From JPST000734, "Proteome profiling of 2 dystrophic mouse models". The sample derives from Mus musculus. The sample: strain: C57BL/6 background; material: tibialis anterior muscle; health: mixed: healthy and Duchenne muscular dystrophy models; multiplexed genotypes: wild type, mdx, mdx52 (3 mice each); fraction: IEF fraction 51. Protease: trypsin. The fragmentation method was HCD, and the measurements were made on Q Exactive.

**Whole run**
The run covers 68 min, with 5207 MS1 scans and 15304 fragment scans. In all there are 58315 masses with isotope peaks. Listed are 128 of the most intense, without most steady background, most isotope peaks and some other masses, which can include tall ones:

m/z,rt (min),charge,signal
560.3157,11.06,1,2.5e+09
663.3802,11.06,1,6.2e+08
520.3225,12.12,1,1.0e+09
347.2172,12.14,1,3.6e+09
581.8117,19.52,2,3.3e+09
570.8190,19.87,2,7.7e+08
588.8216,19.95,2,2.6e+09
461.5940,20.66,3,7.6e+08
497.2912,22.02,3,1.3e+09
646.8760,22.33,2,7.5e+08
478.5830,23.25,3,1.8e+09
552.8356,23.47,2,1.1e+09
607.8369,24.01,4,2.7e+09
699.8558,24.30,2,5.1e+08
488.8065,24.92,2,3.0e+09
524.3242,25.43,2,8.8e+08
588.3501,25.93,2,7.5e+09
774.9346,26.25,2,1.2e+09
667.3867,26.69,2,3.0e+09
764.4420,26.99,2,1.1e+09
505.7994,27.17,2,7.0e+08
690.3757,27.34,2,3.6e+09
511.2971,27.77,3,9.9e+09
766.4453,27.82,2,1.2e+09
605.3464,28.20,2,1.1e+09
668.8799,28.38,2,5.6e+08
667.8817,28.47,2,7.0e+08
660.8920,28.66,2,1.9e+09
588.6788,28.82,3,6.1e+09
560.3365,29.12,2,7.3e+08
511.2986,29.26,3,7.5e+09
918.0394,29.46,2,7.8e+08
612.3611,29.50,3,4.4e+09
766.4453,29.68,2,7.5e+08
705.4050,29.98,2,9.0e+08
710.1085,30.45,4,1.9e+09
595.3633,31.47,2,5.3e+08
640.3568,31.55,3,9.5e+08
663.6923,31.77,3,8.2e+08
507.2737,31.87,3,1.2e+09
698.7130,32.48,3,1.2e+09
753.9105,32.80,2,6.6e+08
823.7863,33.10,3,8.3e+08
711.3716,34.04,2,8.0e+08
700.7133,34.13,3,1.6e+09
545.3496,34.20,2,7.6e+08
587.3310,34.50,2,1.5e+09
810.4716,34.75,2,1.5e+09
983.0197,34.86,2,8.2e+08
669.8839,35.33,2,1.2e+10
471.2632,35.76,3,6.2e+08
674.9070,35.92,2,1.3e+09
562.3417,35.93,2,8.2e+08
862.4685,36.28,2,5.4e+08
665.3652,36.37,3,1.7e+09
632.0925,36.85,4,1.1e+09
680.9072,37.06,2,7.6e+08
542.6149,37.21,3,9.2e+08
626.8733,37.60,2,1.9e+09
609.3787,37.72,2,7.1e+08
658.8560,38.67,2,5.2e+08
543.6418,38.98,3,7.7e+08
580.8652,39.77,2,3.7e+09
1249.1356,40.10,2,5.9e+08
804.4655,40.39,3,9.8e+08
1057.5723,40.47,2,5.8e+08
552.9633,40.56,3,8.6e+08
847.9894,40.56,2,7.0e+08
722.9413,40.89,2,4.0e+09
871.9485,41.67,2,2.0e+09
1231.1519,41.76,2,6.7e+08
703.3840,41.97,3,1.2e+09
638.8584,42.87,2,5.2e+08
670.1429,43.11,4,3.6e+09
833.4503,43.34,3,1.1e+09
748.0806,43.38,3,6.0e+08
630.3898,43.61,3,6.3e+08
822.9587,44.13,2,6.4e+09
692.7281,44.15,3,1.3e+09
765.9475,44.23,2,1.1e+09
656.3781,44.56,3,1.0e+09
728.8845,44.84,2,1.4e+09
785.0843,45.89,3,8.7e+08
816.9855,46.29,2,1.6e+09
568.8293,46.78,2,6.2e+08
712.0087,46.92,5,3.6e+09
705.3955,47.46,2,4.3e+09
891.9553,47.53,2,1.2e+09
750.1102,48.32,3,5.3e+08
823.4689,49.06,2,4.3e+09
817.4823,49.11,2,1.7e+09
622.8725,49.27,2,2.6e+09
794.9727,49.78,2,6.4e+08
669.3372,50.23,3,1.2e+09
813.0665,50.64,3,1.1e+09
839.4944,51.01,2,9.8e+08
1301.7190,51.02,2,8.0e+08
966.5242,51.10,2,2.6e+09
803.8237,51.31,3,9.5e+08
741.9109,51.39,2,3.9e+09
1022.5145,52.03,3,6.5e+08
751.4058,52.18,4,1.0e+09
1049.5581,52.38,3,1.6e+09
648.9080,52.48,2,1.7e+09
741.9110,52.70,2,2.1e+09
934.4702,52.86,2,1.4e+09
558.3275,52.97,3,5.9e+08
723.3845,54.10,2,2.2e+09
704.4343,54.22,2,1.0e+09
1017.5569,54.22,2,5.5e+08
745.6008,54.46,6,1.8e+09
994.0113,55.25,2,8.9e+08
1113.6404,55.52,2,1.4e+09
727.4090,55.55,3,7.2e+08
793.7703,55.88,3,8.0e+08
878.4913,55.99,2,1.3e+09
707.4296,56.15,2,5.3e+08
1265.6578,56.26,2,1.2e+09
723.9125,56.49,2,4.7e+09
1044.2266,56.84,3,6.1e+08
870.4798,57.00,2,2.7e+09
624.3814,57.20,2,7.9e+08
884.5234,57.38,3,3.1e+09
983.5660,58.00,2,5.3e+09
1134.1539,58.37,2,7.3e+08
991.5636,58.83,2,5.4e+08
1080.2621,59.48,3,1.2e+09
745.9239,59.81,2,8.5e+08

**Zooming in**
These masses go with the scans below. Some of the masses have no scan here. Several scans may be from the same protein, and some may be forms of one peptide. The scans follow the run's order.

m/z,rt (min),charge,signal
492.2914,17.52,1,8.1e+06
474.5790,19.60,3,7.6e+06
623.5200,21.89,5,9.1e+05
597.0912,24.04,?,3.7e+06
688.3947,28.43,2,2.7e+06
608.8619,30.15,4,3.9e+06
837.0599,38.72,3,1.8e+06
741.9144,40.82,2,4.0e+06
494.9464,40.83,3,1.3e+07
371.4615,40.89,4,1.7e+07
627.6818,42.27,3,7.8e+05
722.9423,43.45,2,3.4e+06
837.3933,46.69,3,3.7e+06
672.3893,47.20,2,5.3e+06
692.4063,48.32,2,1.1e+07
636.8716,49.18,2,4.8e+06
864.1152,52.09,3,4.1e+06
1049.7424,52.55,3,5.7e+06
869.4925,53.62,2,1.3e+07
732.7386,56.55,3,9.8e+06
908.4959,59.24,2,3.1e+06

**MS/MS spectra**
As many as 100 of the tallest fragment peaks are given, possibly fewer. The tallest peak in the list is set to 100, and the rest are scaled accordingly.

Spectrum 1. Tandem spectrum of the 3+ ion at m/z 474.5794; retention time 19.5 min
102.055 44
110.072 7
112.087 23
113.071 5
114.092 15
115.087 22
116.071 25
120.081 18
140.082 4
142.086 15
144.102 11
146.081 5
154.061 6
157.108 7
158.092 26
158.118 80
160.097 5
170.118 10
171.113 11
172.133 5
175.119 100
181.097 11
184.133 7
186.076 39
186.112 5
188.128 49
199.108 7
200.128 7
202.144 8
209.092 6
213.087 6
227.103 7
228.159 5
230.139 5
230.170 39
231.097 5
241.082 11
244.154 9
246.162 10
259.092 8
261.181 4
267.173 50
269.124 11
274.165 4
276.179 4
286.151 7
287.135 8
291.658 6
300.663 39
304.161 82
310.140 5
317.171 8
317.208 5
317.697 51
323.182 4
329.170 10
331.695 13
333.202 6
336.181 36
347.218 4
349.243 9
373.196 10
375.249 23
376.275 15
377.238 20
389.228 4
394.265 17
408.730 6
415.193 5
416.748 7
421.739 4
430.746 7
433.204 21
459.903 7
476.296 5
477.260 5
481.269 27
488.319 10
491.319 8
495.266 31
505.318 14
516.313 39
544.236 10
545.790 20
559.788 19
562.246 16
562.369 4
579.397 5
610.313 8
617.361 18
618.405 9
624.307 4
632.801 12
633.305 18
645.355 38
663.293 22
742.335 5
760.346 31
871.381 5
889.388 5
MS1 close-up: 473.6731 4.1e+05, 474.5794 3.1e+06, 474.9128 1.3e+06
Interpretation: (+229.16)-FREPTEEER - 0.99
Protein: Eukaryotic translation initiation factor 4H (Eif4h, Q9WUK2)
Peak assignments: 175.119 y1, 304.161 y2, 433.204 y3, 562.246 y4, 663.293 y5, 760.346 y6, 889.388 y7, 377.238 b1, 267.173 b2 2+, 331.695 b3 2+, 430.746 b5 2+, 495.266 b6 2+, 559.788 b7 2+, 624.307 b8 2+, 157.108 y1-H2O, 158.092 y1-NH3, 286.151 y2-H2O, 287.135 y2-NH3, 415.193 y3-H2O, 544.236 y4-H2O, 742.335 y6-H2O, 871.381 y7-H2O, 516.313 b2-NH3, 645.355 b3-NH3, 323.182 b3-NH3 2+, 421.739 b5-H2O 2+, 349.243 a1, 102.055 imm(E), 112.087 imm(R-NH3), 120.081 imm(F), 230.170 tag ion

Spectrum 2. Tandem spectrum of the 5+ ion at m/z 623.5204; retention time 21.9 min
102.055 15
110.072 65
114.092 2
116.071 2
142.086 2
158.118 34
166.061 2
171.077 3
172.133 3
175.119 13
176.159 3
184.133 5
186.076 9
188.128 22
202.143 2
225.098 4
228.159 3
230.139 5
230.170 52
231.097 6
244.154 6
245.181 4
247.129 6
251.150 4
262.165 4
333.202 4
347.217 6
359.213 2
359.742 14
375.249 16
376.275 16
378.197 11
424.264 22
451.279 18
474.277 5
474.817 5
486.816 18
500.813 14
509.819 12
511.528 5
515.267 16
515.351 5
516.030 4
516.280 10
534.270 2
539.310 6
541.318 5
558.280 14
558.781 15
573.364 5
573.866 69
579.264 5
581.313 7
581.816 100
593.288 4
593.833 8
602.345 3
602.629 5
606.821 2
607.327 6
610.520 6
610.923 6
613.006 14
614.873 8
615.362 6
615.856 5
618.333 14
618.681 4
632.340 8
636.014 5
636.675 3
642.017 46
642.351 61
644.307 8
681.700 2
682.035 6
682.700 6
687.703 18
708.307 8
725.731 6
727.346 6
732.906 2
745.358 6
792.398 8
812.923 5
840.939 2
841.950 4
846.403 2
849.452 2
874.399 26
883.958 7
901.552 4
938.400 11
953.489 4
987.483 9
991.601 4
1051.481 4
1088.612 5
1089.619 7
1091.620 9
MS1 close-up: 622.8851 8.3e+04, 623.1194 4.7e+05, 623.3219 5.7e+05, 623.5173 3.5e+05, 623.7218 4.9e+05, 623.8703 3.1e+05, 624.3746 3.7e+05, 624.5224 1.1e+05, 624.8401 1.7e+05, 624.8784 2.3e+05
Interpretation: (+229.16)-M(+15.99)SDETELHSSEK(+229.16)GETEESVRK(+229.16) via the M+2 peak - 0.99
Protein: Biorientation of chromosomes in cell division protein 1-like 1 (Bod1l, E9Q6J5)
Peak assignments: 376.275 y1, 359.742 y4 2+, 424.264 y5 2+, 539.310 y7 2+, 632.340 y9 2+, 613.006 y12 3+, 642.017 y13 3+, 687.703 y14 3+, 579.264 b3, 708.307 b4, 938.400 b6, 1051.481 b7, 515.351 y2-NH3, 515.267 b3-CH4SO, 644.307 b4-CH4SO, 745.358 b5-CH4SO, 874.399 b6-CH4SO, 987.483 b7-CH4SO, 102.055 imm(E), 110.072 imm(H), 230.170 tag ion, 642.351 y13 3+ isotope

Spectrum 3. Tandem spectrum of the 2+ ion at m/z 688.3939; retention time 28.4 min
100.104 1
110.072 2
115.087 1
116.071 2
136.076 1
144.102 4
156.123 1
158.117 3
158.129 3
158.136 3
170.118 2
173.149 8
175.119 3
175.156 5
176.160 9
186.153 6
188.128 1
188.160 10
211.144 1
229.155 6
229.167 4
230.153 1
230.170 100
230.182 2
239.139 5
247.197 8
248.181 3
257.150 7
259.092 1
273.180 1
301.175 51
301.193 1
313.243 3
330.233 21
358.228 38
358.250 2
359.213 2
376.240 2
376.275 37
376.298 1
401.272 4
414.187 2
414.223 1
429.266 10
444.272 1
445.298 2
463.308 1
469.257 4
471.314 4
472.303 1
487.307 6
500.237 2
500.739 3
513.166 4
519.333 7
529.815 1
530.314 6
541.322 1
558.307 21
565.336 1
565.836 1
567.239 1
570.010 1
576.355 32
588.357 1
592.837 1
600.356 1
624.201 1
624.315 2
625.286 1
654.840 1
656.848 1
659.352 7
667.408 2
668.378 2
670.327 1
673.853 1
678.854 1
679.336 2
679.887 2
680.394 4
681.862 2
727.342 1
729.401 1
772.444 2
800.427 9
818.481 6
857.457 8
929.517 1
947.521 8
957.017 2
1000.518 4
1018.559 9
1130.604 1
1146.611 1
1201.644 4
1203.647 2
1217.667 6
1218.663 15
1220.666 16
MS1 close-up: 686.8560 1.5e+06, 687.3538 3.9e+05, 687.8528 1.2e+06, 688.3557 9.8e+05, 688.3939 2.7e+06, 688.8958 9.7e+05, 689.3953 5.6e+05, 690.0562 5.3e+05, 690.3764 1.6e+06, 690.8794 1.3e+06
Interpretation: (+229.16)-QAEEIGE(+14.02)K(+229.16) - 0.90
Protein: Plectin (Plec, Q9QXS1)
Peak assignments: 376.275 y1, 519.333 y2, 576.355 y3, 818.481 y5, 947.521 y6, 1018.559 y7, 358.228 b1, 429.266 b2, 558.307 b3, 800.427 b5, 857.457 b6, 1000.518 b7, 929.517 y6-H2O, 670.327 b4-NH3, 330.233 a1, 401.272 a2, 530.314 a3, 772.444 a5, 679.887 precursor-NH3 2+, 230.170 tag ion

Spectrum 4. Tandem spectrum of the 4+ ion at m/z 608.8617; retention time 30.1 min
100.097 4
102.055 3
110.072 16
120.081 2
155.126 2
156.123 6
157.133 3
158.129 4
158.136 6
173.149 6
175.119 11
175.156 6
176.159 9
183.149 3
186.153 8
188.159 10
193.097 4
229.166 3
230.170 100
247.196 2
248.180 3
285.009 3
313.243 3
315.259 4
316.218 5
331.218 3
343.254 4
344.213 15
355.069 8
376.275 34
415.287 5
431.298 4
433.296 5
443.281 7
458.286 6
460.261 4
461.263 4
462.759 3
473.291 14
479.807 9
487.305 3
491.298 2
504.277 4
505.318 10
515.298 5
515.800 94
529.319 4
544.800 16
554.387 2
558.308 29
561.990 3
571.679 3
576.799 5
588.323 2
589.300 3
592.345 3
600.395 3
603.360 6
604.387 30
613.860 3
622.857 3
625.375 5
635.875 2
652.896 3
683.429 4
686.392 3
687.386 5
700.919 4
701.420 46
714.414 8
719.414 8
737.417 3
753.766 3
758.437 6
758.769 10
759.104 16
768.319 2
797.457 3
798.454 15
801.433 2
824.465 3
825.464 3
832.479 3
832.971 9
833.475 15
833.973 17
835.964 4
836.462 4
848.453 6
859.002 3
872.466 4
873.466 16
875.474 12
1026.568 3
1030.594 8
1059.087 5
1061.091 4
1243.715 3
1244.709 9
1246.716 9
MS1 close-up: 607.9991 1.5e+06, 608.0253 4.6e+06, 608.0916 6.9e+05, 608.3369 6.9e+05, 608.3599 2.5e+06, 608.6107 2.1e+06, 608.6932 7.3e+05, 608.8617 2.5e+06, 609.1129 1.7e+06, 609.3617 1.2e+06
Interpretation: (+229.16)-NVDK(+229.16)DPVK(+229.16)EDVEK(+229.16) via the M+1 peak - 0.99
Protein: SWI/SNF-related matrix-associated actin-dependent regulator of chromatin subfamily A member 2 (Smarca2, Q6DIC0)
Peak assignments: 376.275 y1, 505.318 y2, 604.387 y3, 719.414 y4, 848.453 y5, 603.360 y6 2+, 652.896 y7 2+, 701.420 y8 2+, 625.375 y10 3+, 344.213 b1, 443.281 b2, 558.308 b3, 458.286 b4 2+, 1030.594 b5, 515.800 b5 2+, 613.860 b7 2+, 571.679 b9 3+, 487.305 y2-H2O, 316.218 a1, 415.287 a2, 554.387 int(PVK(+229.16)), 588.323 int(DK(+229.16)D), 683.429 int(PVK(+229.16)E), 687.386 int(VDK(+229.16)D), 798.454 int(PVK(+229.16)ED), 102.055 imm(E), 230.170 tag ion

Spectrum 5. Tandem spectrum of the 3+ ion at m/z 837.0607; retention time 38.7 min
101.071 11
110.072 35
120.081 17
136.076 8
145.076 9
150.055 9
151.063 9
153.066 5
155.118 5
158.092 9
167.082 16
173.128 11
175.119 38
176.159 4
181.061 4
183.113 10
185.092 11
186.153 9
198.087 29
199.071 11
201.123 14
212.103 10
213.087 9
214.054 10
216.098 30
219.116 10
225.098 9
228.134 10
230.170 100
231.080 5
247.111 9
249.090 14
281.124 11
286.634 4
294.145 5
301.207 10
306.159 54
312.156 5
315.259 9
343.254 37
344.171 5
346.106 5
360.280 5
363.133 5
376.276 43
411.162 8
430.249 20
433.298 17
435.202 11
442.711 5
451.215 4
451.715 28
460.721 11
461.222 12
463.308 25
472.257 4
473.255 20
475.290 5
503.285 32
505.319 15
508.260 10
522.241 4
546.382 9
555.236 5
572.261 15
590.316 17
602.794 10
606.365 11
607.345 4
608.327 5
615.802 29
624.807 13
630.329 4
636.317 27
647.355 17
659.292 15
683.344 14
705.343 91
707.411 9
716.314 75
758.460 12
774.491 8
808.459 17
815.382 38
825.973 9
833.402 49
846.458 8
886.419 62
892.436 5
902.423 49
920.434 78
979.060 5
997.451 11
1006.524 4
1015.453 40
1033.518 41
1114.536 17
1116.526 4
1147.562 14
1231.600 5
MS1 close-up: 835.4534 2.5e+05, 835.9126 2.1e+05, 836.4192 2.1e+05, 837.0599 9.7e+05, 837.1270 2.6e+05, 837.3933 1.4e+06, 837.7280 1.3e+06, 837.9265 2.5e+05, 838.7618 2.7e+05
Interpretation: (+229.16)-LC(+57.02)SDQSLNTM(+15.99)VEAVGSHEMR - 0.99
Protein: Perilipin-4 (Plin4, O88492)
Peak assignments: 175.119 y1, 306.159 y2, 435.202 y3, 572.261 y4, 286.634 y4 2+, 659.292 y5, 716.314 y6, 815.382 y7, 886.419 y8, 1015.453 y9, 1114.536 y10, 343.254 b1, 503.285 b2, 590.316 b3, 705.343 b4, 833.402 b5, 920.434 b6, 1033.518 b7, 1147.562 b8, 158.092 y1-NH3, 555.236 y4-NH3, 997.451 y9-H2O, 902.423 b6-H2O, 315.259 a1, 475.290 a2, 892.436 a6, 173.128 int(SL-CO), 183.113 int(SL-H2O), 198.087 int(QS-H2O), 201.123 int(SL), 216.098 int(QS), 219.116 int(M(+15.99)V-CO), 225.098 int(SH), 228.134 int(LN), 231.080 int(TM(+15.99)-H2O), 247.111 int(M(+15.99)V), 249.090 int(TM(+15.99)), 363.133 int(NTM(+15.99)), 411.162 int(GSHE), 101.071 imm(Q), 110.072 imm(H), 230.170 tag ion

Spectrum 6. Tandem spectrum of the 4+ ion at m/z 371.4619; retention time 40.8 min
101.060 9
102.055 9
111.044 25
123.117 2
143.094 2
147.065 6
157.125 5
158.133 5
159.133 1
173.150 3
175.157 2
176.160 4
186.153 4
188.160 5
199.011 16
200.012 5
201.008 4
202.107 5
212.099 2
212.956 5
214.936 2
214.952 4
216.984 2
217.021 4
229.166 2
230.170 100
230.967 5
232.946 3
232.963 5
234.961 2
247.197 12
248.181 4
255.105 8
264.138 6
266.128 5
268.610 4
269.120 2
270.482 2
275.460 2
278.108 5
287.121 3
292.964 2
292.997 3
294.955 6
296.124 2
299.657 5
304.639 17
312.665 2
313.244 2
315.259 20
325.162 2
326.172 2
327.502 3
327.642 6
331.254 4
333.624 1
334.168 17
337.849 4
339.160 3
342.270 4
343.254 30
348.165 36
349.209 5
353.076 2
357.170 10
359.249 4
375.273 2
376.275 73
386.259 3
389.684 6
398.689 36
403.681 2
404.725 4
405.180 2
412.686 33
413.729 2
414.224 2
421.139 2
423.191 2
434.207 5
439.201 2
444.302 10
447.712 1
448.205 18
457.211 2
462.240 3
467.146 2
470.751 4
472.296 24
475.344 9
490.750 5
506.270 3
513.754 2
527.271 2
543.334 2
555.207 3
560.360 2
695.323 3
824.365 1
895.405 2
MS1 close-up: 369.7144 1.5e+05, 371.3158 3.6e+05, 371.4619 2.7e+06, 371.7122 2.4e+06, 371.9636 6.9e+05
Interpretation: (+229.16)-IEANEALVK(+229.16) + a calcium ion in place of two protons (+37.947 Da) (site open) - 0.90
Protein: ATP synthase F(1) complex subunit delta, mitochondrial (Atp5f1d, Q9D3D9)
Peak assignments: 376.275 y1, 475.344 y2, 413.729 y5 2+, 470.751 y6 2+, 506.270 y7 2+, 343.254 b1, 472.296 b2, 543.334 b3, 824.365 b5, 895.405 b6, 359.249 y1-NH3, 404.725 y5-H2O 2+, 462.240 y6-NH3 2+, 315.259 a1, 444.302 a2, 353.076 int(ANE(+37.95)), 102.055 imm(E), 230.170 tag ion

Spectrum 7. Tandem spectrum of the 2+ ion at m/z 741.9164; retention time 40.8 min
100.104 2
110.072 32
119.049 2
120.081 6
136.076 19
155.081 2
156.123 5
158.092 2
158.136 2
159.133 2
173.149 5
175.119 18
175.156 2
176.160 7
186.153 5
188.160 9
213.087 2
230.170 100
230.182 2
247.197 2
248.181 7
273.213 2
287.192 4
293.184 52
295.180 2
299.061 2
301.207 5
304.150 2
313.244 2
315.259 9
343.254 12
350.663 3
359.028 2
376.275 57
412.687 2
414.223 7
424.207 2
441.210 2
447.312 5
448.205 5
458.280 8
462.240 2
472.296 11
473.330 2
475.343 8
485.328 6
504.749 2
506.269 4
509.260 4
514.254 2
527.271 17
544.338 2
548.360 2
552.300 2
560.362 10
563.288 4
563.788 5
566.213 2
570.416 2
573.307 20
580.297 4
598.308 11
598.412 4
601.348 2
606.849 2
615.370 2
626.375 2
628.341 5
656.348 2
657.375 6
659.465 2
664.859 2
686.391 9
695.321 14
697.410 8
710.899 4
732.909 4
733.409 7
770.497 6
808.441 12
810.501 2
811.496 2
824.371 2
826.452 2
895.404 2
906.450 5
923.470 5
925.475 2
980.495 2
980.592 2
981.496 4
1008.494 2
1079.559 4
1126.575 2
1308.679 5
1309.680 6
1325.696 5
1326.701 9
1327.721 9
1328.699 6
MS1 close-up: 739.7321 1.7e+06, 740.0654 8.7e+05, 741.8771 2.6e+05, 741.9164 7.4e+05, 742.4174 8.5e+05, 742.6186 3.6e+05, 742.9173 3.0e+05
Same neutral mass as scan 6, in a different charge state and at about the same time. The peaks in common include scan 6's b1, b2, b5, b6, y1, y2 and y7 2+.
Interpretation: (+229.16)-IEANEALVK(+229.16), carrying a calcium ion in place of two protons (+37.947 Da) at an undetermined site - 0.90
Protein: ATP synthase F(1) complex subunit delta, mitochondrial (Atp5f1d, Q9D3D9)
Peak assignments: 376.275 y1, 475.343 y2, 659.465 y4, 826.452 y5, 506.269 y7 2+, 343.254 b1, 472.296 b2, 657.375 b4, 824.371 b5, 895.404 b6, 1008.494 b7, 570.416 y3-H2O, 808.441 y5-H2O, 923.470 y6-NH3, 462.240 y6-NH3 2+, 315.259 a1, 980.495 a7, 732.909 precursor-H2O 2+, 733.409 precursor-NH3 2+, 230.170 tag ion

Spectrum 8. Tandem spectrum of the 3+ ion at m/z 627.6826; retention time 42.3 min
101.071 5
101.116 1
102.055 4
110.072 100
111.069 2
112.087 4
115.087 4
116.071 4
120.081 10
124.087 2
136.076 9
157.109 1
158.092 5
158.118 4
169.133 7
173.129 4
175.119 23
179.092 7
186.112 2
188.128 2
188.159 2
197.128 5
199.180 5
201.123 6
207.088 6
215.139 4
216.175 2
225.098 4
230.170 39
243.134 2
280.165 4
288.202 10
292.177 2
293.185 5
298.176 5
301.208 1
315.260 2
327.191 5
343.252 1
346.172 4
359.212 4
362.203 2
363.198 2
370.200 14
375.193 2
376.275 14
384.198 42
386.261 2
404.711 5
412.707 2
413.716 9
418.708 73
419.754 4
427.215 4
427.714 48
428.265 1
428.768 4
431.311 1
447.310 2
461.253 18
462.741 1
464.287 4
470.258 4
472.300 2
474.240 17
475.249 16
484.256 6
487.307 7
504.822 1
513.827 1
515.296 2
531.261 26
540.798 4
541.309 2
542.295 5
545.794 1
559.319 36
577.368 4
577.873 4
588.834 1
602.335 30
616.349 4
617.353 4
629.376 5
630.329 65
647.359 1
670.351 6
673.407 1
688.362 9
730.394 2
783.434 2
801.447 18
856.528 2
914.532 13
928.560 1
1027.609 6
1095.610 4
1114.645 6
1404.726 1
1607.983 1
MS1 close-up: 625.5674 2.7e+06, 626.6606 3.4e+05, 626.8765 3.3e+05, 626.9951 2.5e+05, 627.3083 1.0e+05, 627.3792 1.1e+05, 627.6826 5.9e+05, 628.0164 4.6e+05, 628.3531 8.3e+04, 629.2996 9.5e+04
Interpretation: (+229.16)-EN(+0.98)GVHSLIIEPVTSR - 0.99
Protein: Palladin (Palld, Q9ET54)
Peak assignments: 175.119 y1, 363.198 y3, 559.319 y5, 280.165 y5 2+, 688.362 y6, 801.447 y7, 914.532 y8, 1027.609 y9, 1114.645 y10, 359.212 b1, 474.240 b2, 531.261 b3, 630.329 b4, 384.198 b5 2+, 427.714 b6 2+, 484.256 b7 2+, 540.798 b8 2+, 157.109 y1-H2O, 158.092 y1-NH3, 346.172 y3-NH3, 541.309 y5-H2O, 542.295 y5-NH3, 670.351 y6-H2O, 783.434 y7-H2O, 617.353 y11-H2O 2+, 375.193 b5-H2O 2+, 418.708 b6-H2O 2+, 475.249 b7-H2O 2+, 602.335 a4, 169.133 int(PV-CO), 173.129 int(SL-CO), 197.128 int(PV), 201.123 int(SL), 207.088 int(HS-H2O), 215.139 int(IE-CO), 225.098 int(HS), 243.134 int(IE), 298.176 int(PVT), 427.215 int(EPVT), 102.055 imm(E), 110.072 imm(H), 112.087 imm(R-NH3), 230.170 tag ion

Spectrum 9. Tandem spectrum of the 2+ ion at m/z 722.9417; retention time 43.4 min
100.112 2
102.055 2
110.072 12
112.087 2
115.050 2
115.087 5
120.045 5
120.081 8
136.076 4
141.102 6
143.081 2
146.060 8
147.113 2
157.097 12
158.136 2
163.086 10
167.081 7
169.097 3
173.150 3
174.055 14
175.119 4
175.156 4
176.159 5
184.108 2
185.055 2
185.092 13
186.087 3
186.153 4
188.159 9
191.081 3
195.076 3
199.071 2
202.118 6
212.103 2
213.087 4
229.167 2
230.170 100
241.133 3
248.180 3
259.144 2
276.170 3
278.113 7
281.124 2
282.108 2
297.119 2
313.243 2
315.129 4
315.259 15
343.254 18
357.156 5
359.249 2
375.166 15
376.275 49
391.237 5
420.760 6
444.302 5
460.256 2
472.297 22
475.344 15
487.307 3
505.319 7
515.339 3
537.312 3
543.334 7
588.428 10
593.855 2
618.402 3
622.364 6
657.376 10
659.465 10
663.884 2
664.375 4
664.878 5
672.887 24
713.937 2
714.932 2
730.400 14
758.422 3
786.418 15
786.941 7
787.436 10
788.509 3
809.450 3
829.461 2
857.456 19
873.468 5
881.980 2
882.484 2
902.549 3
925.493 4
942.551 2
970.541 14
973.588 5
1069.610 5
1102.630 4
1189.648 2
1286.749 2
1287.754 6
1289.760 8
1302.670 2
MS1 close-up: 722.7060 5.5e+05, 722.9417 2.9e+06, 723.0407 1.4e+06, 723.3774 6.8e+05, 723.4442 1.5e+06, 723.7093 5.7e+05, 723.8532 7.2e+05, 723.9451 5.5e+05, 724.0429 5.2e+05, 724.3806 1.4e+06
Against scan 7, the neutral mass is about 37.95 Da lighter. The peaks in common include scan 7's b1, b2, b4, y1, y2 and y4. Shifted by that mass: that scan's b5 to 786.418, b6 to 857.456, b7 to 970.541, y5 to 788.509.
Interpretation: (+229.16)-IEANEALVK(+229.16) - 0.99
Protein: ATP synthase F(1) complex subunit delta, mitochondrial (Atp5f1d, Q9D3D9)
Peak assignments: 376.275 y1, 475.344 y2, 588.428 y3, 659.465 y4, 788.509 y5, 902.549 y6, 973.588 y7, 1102.630 y8, 343.254 b1, 472.297 b2, 543.334 b3, 657.376 b4, 786.418 b5, 857.456 b6, 970.541 b7, 1069.610 b8, 359.249 y1-NH3, 315.259 a1, 444.302 a2, 515.339 a3, 758.422 a5, 829.461 a6, 942.551 a7, 713.937 precursor-H2O 2+, 297.119 int(EAN-H2O), 315.129 int(EAN), 102.055 imm(E), 230.170 tag ion

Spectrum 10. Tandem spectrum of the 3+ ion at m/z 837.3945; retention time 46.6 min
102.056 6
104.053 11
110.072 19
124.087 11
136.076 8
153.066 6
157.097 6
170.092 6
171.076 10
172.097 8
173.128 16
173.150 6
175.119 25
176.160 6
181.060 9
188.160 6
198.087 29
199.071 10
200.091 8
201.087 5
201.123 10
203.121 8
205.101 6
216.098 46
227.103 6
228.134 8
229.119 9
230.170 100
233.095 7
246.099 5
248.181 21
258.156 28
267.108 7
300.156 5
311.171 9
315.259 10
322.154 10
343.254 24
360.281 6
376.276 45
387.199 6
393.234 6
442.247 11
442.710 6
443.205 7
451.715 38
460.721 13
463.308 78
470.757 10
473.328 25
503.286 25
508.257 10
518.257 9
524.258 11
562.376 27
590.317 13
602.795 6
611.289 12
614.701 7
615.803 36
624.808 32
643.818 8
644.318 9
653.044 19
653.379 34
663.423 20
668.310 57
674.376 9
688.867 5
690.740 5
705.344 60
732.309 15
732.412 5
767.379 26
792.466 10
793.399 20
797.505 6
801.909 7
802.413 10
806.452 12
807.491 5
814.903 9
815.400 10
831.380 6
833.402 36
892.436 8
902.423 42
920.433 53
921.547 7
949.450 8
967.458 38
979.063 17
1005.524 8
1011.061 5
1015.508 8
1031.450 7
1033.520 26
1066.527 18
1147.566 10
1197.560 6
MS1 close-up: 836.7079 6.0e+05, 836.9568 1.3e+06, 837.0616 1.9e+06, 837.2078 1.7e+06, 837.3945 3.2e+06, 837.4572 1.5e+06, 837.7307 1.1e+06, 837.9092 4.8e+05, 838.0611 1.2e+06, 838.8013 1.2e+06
Interpretation: (+229.16)-LC(+57.02)SDQSLNTMVEAVGSHEM(+15.99)R via the M+1 peak - 0.99
Protein: Perilipin-4 (Plin4, O88492)
Peak assignments: 175.119 y1, 322.154 y2, 732.309 y6, 831.380 y7, 902.423 y8, 451.715 y8 2+, 1031.450 y9, 343.254 b1, 503.286 b2, 590.317 b3, 705.344 b4, 833.402 b5, 920.433 b6, 1033.520 b7, 1147.566 b8, 258.156 y2-CH4SO, 153.066 y2-NH3 2+, 387.199 y3-CH4SO, 524.258 y4-CH4SO, 611.289 y5-CH4SO, 668.310 y6-CH4SO, 767.379 y7-CH4SO, 442.710 y8-H2O 2+, 967.458 y9-CH4SO, 1066.527 y10-CH4SO, 1197.560 y11-CH4SO, 1015.508 b7-H2O, 315.259 a1, 892.436 a6, 1005.524 a7, 228.134 int(AVG), 300.156 int(VEA), 102.056 imm(E), 104.053 imm(M), 110.072 imm(H), 230.170 tag ion

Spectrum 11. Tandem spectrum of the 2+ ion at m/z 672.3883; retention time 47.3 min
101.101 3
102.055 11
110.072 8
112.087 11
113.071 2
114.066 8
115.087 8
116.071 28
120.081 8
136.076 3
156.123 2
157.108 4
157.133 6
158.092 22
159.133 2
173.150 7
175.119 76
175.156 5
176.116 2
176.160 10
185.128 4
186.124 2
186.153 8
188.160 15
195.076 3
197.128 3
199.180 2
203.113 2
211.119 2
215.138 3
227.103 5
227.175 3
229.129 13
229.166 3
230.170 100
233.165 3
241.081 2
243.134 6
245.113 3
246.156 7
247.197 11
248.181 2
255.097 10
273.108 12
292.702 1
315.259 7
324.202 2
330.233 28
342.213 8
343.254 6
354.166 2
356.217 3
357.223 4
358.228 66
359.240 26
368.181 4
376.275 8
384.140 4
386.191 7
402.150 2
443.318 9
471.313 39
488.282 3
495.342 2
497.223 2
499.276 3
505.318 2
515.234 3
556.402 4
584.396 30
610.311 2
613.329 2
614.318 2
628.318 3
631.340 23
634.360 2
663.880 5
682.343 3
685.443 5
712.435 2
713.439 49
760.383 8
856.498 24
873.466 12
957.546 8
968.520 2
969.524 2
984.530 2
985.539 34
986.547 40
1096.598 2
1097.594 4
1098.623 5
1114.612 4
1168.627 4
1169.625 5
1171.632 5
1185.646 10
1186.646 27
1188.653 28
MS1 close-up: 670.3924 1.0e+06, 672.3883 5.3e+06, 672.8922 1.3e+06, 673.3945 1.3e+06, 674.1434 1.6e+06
Interpretation: (+229.16)-QLLEE(+14.02)ELAR - 0.90
Protein: Plectin (Plec, Q9QXS1)
Peak assignments: 175.119 y1, 246.156 y2, 359.240 y3, 488.282 y4, 631.340 y5, 760.383 y6, 873.466 y7, 986.547 y8, 358.228 b1, 471.313 b2, 584.396 b3, 713.439 b4, 856.498 b5, 985.539 b6, 1098.623 b7, 157.108 y1-H2O, 158.092 y1-NH3, 229.129 y2-NH3, 342.213 y3-NH3, 613.329 y5-H2O, 614.318 y5-NH3, 969.524 y8-NH3, 968.520 b6-NH3, 330.233 a1, 443.318 a2, 556.402 a3, 685.443 a4, 957.546 a6, 663.880 precursor-NH3 2+, 157.133 int(LA-CO), 185.128 int(LA), 199.180 int(LL-CO), 215.138 int(LE-CO), 227.175 int(LL), 243.134 int(LE), 245.113 int(EE(+14.02)-CO), 255.097 int(EE(+14.02)-H2O), 273.108 int(EE(+14.02)), 356.217 int(LLE), 368.181 int(LEE(+14.02)-H2O), 384.140 int(EE(+14.02)E-H2O), 386.191 int(LEE(+14.02)), 402.150 int(EE(+14.02)E), 499.276 int(LLEE(+14.02)), 515.234 int(LEE(+14.02)E), 102.055 imm(E), 112.087 imm(R-NH3), 230.170 tag ion

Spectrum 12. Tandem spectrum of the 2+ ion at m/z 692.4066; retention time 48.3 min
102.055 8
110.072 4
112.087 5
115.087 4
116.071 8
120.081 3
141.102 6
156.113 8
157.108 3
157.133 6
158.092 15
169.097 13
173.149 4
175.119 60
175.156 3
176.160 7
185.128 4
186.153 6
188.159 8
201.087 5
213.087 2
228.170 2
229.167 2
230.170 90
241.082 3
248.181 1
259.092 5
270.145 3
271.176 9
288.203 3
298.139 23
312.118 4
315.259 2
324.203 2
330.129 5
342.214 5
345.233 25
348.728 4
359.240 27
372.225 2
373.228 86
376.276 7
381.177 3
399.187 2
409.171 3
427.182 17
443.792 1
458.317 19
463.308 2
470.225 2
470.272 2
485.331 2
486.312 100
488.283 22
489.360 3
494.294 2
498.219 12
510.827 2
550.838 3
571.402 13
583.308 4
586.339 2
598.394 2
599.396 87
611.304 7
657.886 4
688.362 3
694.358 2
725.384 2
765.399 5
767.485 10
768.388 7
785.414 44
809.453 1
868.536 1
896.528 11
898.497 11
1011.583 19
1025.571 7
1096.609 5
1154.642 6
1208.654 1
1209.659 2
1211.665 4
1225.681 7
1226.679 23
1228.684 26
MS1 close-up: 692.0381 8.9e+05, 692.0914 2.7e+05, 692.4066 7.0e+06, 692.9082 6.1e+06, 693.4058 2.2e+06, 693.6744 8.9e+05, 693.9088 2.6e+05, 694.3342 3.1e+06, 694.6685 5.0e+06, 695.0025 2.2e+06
Interpretation: (+229.16)-E(+14.02)LIPAEEALR - 0.90
Protein: Plectin (Plec, Q9QXS1)
Peak assignments: 175.119 y1, 288.203 y2, 359.240 y3, 488.283 y4, 688.362 y6, 785.414 y7, 898.497 y8, 1011.583 y9, 373.228 b1, 486.312 b2, 599.396 b3, 767.485 b5, 896.528 b6, 1025.571 b7, 1096.609 b8, 157.108 y1-H2O, 158.092 y1-NH3, 271.176 y2-NH3, 342.214 y3-NH3, 470.272 y4-H2O, 768.388 y7-NH3, 345.233 a1, 458.317 a2, 571.402 a3, 868.536 a6, 141.102 int(PA-CO), 157.133 int(AL-CO), 169.097 int(PA), 185.128 int(AL), 201.087 int(AE), 241.082 int(EE-H2O), 259.092 int(EE), 298.139 int(PAE), 312.118 int(AEE-H2O), 330.129 int(AEE), 427.182 int(PAEE), 498.219 int(PAEEA), 611.304 int(PAEEAL), 102.055 imm(E), 112.087 imm(R-NH3), 230.170 tag ion

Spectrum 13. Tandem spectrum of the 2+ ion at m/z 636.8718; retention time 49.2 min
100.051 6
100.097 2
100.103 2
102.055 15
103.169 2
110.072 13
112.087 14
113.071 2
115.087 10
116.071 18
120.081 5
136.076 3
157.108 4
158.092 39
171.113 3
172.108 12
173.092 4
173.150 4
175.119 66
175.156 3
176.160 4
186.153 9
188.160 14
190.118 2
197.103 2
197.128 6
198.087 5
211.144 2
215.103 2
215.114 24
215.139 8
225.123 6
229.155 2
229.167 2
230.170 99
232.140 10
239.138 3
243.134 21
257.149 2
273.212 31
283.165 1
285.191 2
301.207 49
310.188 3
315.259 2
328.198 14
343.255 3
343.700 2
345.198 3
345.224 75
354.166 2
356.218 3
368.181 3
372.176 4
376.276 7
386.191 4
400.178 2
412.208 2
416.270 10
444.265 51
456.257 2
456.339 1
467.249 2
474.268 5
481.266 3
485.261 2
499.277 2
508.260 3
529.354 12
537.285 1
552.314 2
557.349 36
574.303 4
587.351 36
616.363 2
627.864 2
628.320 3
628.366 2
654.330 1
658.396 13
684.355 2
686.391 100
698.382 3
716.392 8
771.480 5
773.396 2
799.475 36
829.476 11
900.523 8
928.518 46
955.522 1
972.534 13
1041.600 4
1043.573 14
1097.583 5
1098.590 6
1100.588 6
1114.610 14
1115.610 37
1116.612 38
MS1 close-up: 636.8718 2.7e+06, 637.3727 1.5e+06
Interpretation: (+229.16)-AE(+14.02)LELELGR - 0.90
Protein: Plectin (Plec, Q9QXS1)
Peak assignments: 175.119 y1, 232.140 y2, 345.224 y3, 474.268 y4, 587.351 y5, 716.392 y6, 829.476 y7, 972.534 y8, 301.207 b1, 444.265 b2, 557.349 b3, 686.391 b4, 799.475 b5, 928.518 b6, 1041.600 b7, 157.108 y1-H2O, 158.092 y1-NH3, 215.114 y2-NH3, 328.198 y3-NH3, 456.257 y4-H2O, 698.382 y6-H2O, 273.212 a1, 416.270 a2, 529.354 a3, 658.396 a4, 771.480 a5, 900.523 a6, 627.864 precursor-H2O 2+, 171.113 int(LG), 215.139 int(LE-CO), 225.123 int(LE-H2O), 229.155 int(E(+14.02)L-CO), 239.138 int(E(+14.02)L-H2O), 243.134 int(LE), 257.149 int(E(+14.02)L), 354.166 int(ELE-H2O), 356.218 int(LEL), 368.181 int(E(+14.02)LE-H2O), 372.176 int(ELE), 386.191 int(E(+14.02)LE), 485.261 int(LELE), 499.277 int(E(+14.02)LEL), 102.055 imm(E), 112.087 imm(R-NH3), 230.170 tag ion, 628.366 precursor-H2O 2+ isotope

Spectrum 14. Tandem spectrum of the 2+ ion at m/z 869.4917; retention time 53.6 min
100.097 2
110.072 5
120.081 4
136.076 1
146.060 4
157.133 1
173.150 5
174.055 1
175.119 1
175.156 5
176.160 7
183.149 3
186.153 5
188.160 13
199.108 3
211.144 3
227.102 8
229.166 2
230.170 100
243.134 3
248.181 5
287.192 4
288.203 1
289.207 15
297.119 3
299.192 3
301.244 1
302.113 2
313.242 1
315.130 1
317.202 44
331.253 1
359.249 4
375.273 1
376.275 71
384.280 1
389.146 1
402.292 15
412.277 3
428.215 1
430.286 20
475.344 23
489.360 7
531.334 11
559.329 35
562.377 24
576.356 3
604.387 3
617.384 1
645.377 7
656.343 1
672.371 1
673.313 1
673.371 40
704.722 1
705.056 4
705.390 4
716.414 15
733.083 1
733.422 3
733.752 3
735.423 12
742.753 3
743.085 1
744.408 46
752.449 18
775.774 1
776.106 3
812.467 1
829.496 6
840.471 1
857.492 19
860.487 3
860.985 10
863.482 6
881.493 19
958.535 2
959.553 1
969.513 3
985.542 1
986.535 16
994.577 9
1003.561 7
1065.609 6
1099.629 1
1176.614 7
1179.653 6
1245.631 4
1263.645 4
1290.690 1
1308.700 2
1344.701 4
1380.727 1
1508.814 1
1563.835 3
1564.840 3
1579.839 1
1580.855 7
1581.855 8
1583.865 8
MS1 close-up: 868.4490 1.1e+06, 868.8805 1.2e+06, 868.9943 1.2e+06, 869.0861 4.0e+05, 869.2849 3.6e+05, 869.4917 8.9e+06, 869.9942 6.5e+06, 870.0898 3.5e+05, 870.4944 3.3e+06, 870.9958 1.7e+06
Interpretation: (+229.16)-SLENAIEW(+3.99)SVK(+229.16) - 0.90
Protein: Protein phosphatase methylesterase 1 (Ppme1, Q8BVQ5)
Peak assignments: 376.275 y1, 475.344 y2, 562.377 y3, 752.449 y4, 881.493 y5, 994.577 y6, 1065.609 y7, 1179.653 y8, 1308.700 y9, 317.202 b1, 430.286 b2, 559.329 b3, 673.371 b4, 744.408 b5, 857.492 b6, 986.535 b7, 1176.614 b8, 1263.645 b9, 359.249 y1-NH3, 735.423 y4-NH3, 863.482 y5-H2O, 1290.690 y9-H2O, 412.277 b2-H2O, 656.343 b4-NH3, 840.471 b6-NH3, 969.513 b7-NH3, 1245.631 b9-H2O, 1344.701 b10-H2O, 289.207 a1, 402.292 a2, 531.334 a3, 645.377 a4, 716.414 a5, 829.496 a6, 958.535 a7, 860.487 precursor-H2O 2+, 860.985 precursor-NH3 2+, 243.134 int(LE), 297.119 int(ENA-H2O), 315.130 int(ENA), 428.215 int(LENA), 230.170 tag ion

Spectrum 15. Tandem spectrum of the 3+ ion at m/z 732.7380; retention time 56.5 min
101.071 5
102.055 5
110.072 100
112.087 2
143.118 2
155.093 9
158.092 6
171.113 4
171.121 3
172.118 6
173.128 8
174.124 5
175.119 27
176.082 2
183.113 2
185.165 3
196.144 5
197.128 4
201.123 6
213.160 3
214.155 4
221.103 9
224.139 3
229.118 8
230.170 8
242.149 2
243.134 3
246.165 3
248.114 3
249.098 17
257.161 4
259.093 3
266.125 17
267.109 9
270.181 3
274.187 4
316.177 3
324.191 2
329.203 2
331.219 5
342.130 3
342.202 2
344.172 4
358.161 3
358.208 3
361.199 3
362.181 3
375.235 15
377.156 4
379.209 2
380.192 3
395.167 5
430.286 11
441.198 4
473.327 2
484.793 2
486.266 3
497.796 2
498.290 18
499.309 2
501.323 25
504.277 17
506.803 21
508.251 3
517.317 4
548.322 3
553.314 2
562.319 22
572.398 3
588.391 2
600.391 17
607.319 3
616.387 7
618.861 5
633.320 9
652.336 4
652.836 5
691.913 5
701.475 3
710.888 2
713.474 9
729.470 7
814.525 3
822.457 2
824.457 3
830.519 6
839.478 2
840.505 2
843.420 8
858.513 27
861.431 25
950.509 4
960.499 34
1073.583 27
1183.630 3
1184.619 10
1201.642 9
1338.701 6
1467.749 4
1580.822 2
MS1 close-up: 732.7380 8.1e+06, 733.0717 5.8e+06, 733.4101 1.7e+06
Interpretation: not identified

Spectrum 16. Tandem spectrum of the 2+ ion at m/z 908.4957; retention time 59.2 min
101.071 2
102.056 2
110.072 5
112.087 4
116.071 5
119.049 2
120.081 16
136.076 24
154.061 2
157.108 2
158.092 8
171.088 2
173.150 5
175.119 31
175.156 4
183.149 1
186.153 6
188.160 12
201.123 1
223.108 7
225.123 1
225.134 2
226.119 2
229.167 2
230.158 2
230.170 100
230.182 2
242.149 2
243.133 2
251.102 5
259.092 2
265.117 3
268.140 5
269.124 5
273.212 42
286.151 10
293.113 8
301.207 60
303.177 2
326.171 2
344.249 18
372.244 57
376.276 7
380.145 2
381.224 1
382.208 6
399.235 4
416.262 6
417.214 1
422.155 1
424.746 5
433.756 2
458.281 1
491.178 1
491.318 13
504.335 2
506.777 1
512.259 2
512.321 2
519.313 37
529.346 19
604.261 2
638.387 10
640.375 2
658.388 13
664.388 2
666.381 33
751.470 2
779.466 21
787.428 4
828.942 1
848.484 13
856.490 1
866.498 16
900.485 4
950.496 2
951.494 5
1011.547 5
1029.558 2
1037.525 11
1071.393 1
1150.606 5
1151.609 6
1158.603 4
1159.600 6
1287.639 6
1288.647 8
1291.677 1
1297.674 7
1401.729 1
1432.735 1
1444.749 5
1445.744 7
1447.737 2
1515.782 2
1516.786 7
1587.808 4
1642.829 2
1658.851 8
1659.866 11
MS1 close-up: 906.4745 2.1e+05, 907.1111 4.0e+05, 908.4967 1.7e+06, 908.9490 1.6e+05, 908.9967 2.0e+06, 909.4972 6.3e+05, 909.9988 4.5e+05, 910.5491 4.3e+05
Interpretation: (+229.16)-AAFFLSYEELLQR - 0.99
Protein: Inter-alpha-trypsin inhibitor heavy chain H5 (Itih5, Q8BJD1)
Peak assignments: 175.119 y1, 303.177 y2, 416.262 y3, 529.346 y4, 658.388 y5, 787.428 y6, 950.496 y7, 1037.525 y8, 1150.606 y9, 1297.674 y10, 1444.749 y11, 1515.782 y12, 301.207 b1, 372.244 b2, 519.313 b3, 666.381 b4, 779.466 b5, 866.498 b6, 1029.558 b7, 1158.603 b8, 1287.639 b9, 157.108 y1-H2O, 158.092 y1-NH3, 286.151 y2-NH3, 399.235 y3-NH3, 512.321 y4-NH3, 640.375 y5-H2O, 848.484 b6-H2O, 1011.547 b7-H2O, 273.212 a1, 344.249 a2, 491.318 a3, 638.387 a4, 751.470 a5, 201.123 int(LS), 223.108 int(SY-CO), 225.123 int(EL-H2O), 242.149 int(LQ), 243.133 int(EL), 251.102 int(SY), 259.092 int(EE), 265.117 int(YE-CO), 293.113 int(YE), 380.145 int(SYE), 422.155 int(YEE), 101.071 imm(Q), 102.056 imm(E), 112.087 imm(R-NH3), 120.081 imm(F), 136.076 imm(Y), 230.170 tag ion, 1151.609 y9 isotope, 1159.600 b8 isotope, 1288.647 b9 isotope, 1445.744 y11 isotope

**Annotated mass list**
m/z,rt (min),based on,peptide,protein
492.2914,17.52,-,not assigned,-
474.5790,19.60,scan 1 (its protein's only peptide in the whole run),(+229.16)-FREPTEEER,Eif4h (rests on one peptide)
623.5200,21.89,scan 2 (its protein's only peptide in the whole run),(+229.16)-M(+15.99)SDETELHSSEK(+229.16)GETEESVRK(+229.16) via the M+2 peak,Bod1l (rests on one peptide)
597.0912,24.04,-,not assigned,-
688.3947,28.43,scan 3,(+229.16)-QAEEIGE(+14.02)K(+229.16),Plec
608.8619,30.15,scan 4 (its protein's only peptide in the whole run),(+229.16)-NVDK(+229.16)DPVK(+229.16)EDVEK(+229.16) via the M+1 peak,Smarca2 (rests on one peptide)
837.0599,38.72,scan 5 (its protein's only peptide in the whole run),(+229.16)-LC(+57.02)SDQSLNTM(+15.99)VEAVGSHEMR,Plin4 (rests on one peptide)
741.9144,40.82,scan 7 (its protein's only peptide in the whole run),"(+229.16)-IEANEALVK(+229.16) plus a calcium ion in place of two protons (+37.947 Da), site not determined",Atp5f1d (rests on one peptide)
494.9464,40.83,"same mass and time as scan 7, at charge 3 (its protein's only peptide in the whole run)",(+229.16)-IEANEALVK(+229.16) with a calcium ion in place of two protons (+37.947 Da); the site is not settled,Atp5f1d (rests on one peptide)
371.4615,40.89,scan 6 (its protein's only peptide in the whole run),(+229.16)-IEANEALVK(+229.16) with a calcium ion in place of two protons (+37.947 Da) (unlocalised),Atp5f1d (rests on one peptide)
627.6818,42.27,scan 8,(+229.16)-EN(+0.98)GVHSLIIEPVTSR,Palld
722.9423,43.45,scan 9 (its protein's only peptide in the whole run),(+229.16)-IEANEALVK(+229.16),Atp5f1d (rests on one peptide)
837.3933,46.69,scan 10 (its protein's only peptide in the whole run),(+229.16)-LC(+57.02)SDQSLNTMVEAVGSHEM(+15.99)R via the M+1 peak,Plin4 (rests on one peptide)
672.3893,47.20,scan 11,(+229.16)-QLLEE(+14.02)ELAR,Plec
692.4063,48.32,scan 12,(+229.16)-E(+14.02)LIPAEEALR,Plec
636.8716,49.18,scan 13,(+229.16)-AE(+14.02)LELELGR,Plec
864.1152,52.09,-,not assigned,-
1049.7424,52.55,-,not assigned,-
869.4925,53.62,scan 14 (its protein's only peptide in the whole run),(+229.16)-SLENAIEW(+3.99)SVK(+229.16),Ppme1 (rests on one peptide)
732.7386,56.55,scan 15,not assigned,-
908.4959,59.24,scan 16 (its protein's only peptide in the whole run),(+229.16)-AAFFLSYEELLQR,Itih5 (rests on one peptide)

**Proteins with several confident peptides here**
- Scans 3, 11, 12 and 13: 4 peptides of Plectin (Plec, Q9QXS1). These scans cover residues 1875-1883, 2087-2095, 2554-2561 and 3933-3942 of its 4691 residues.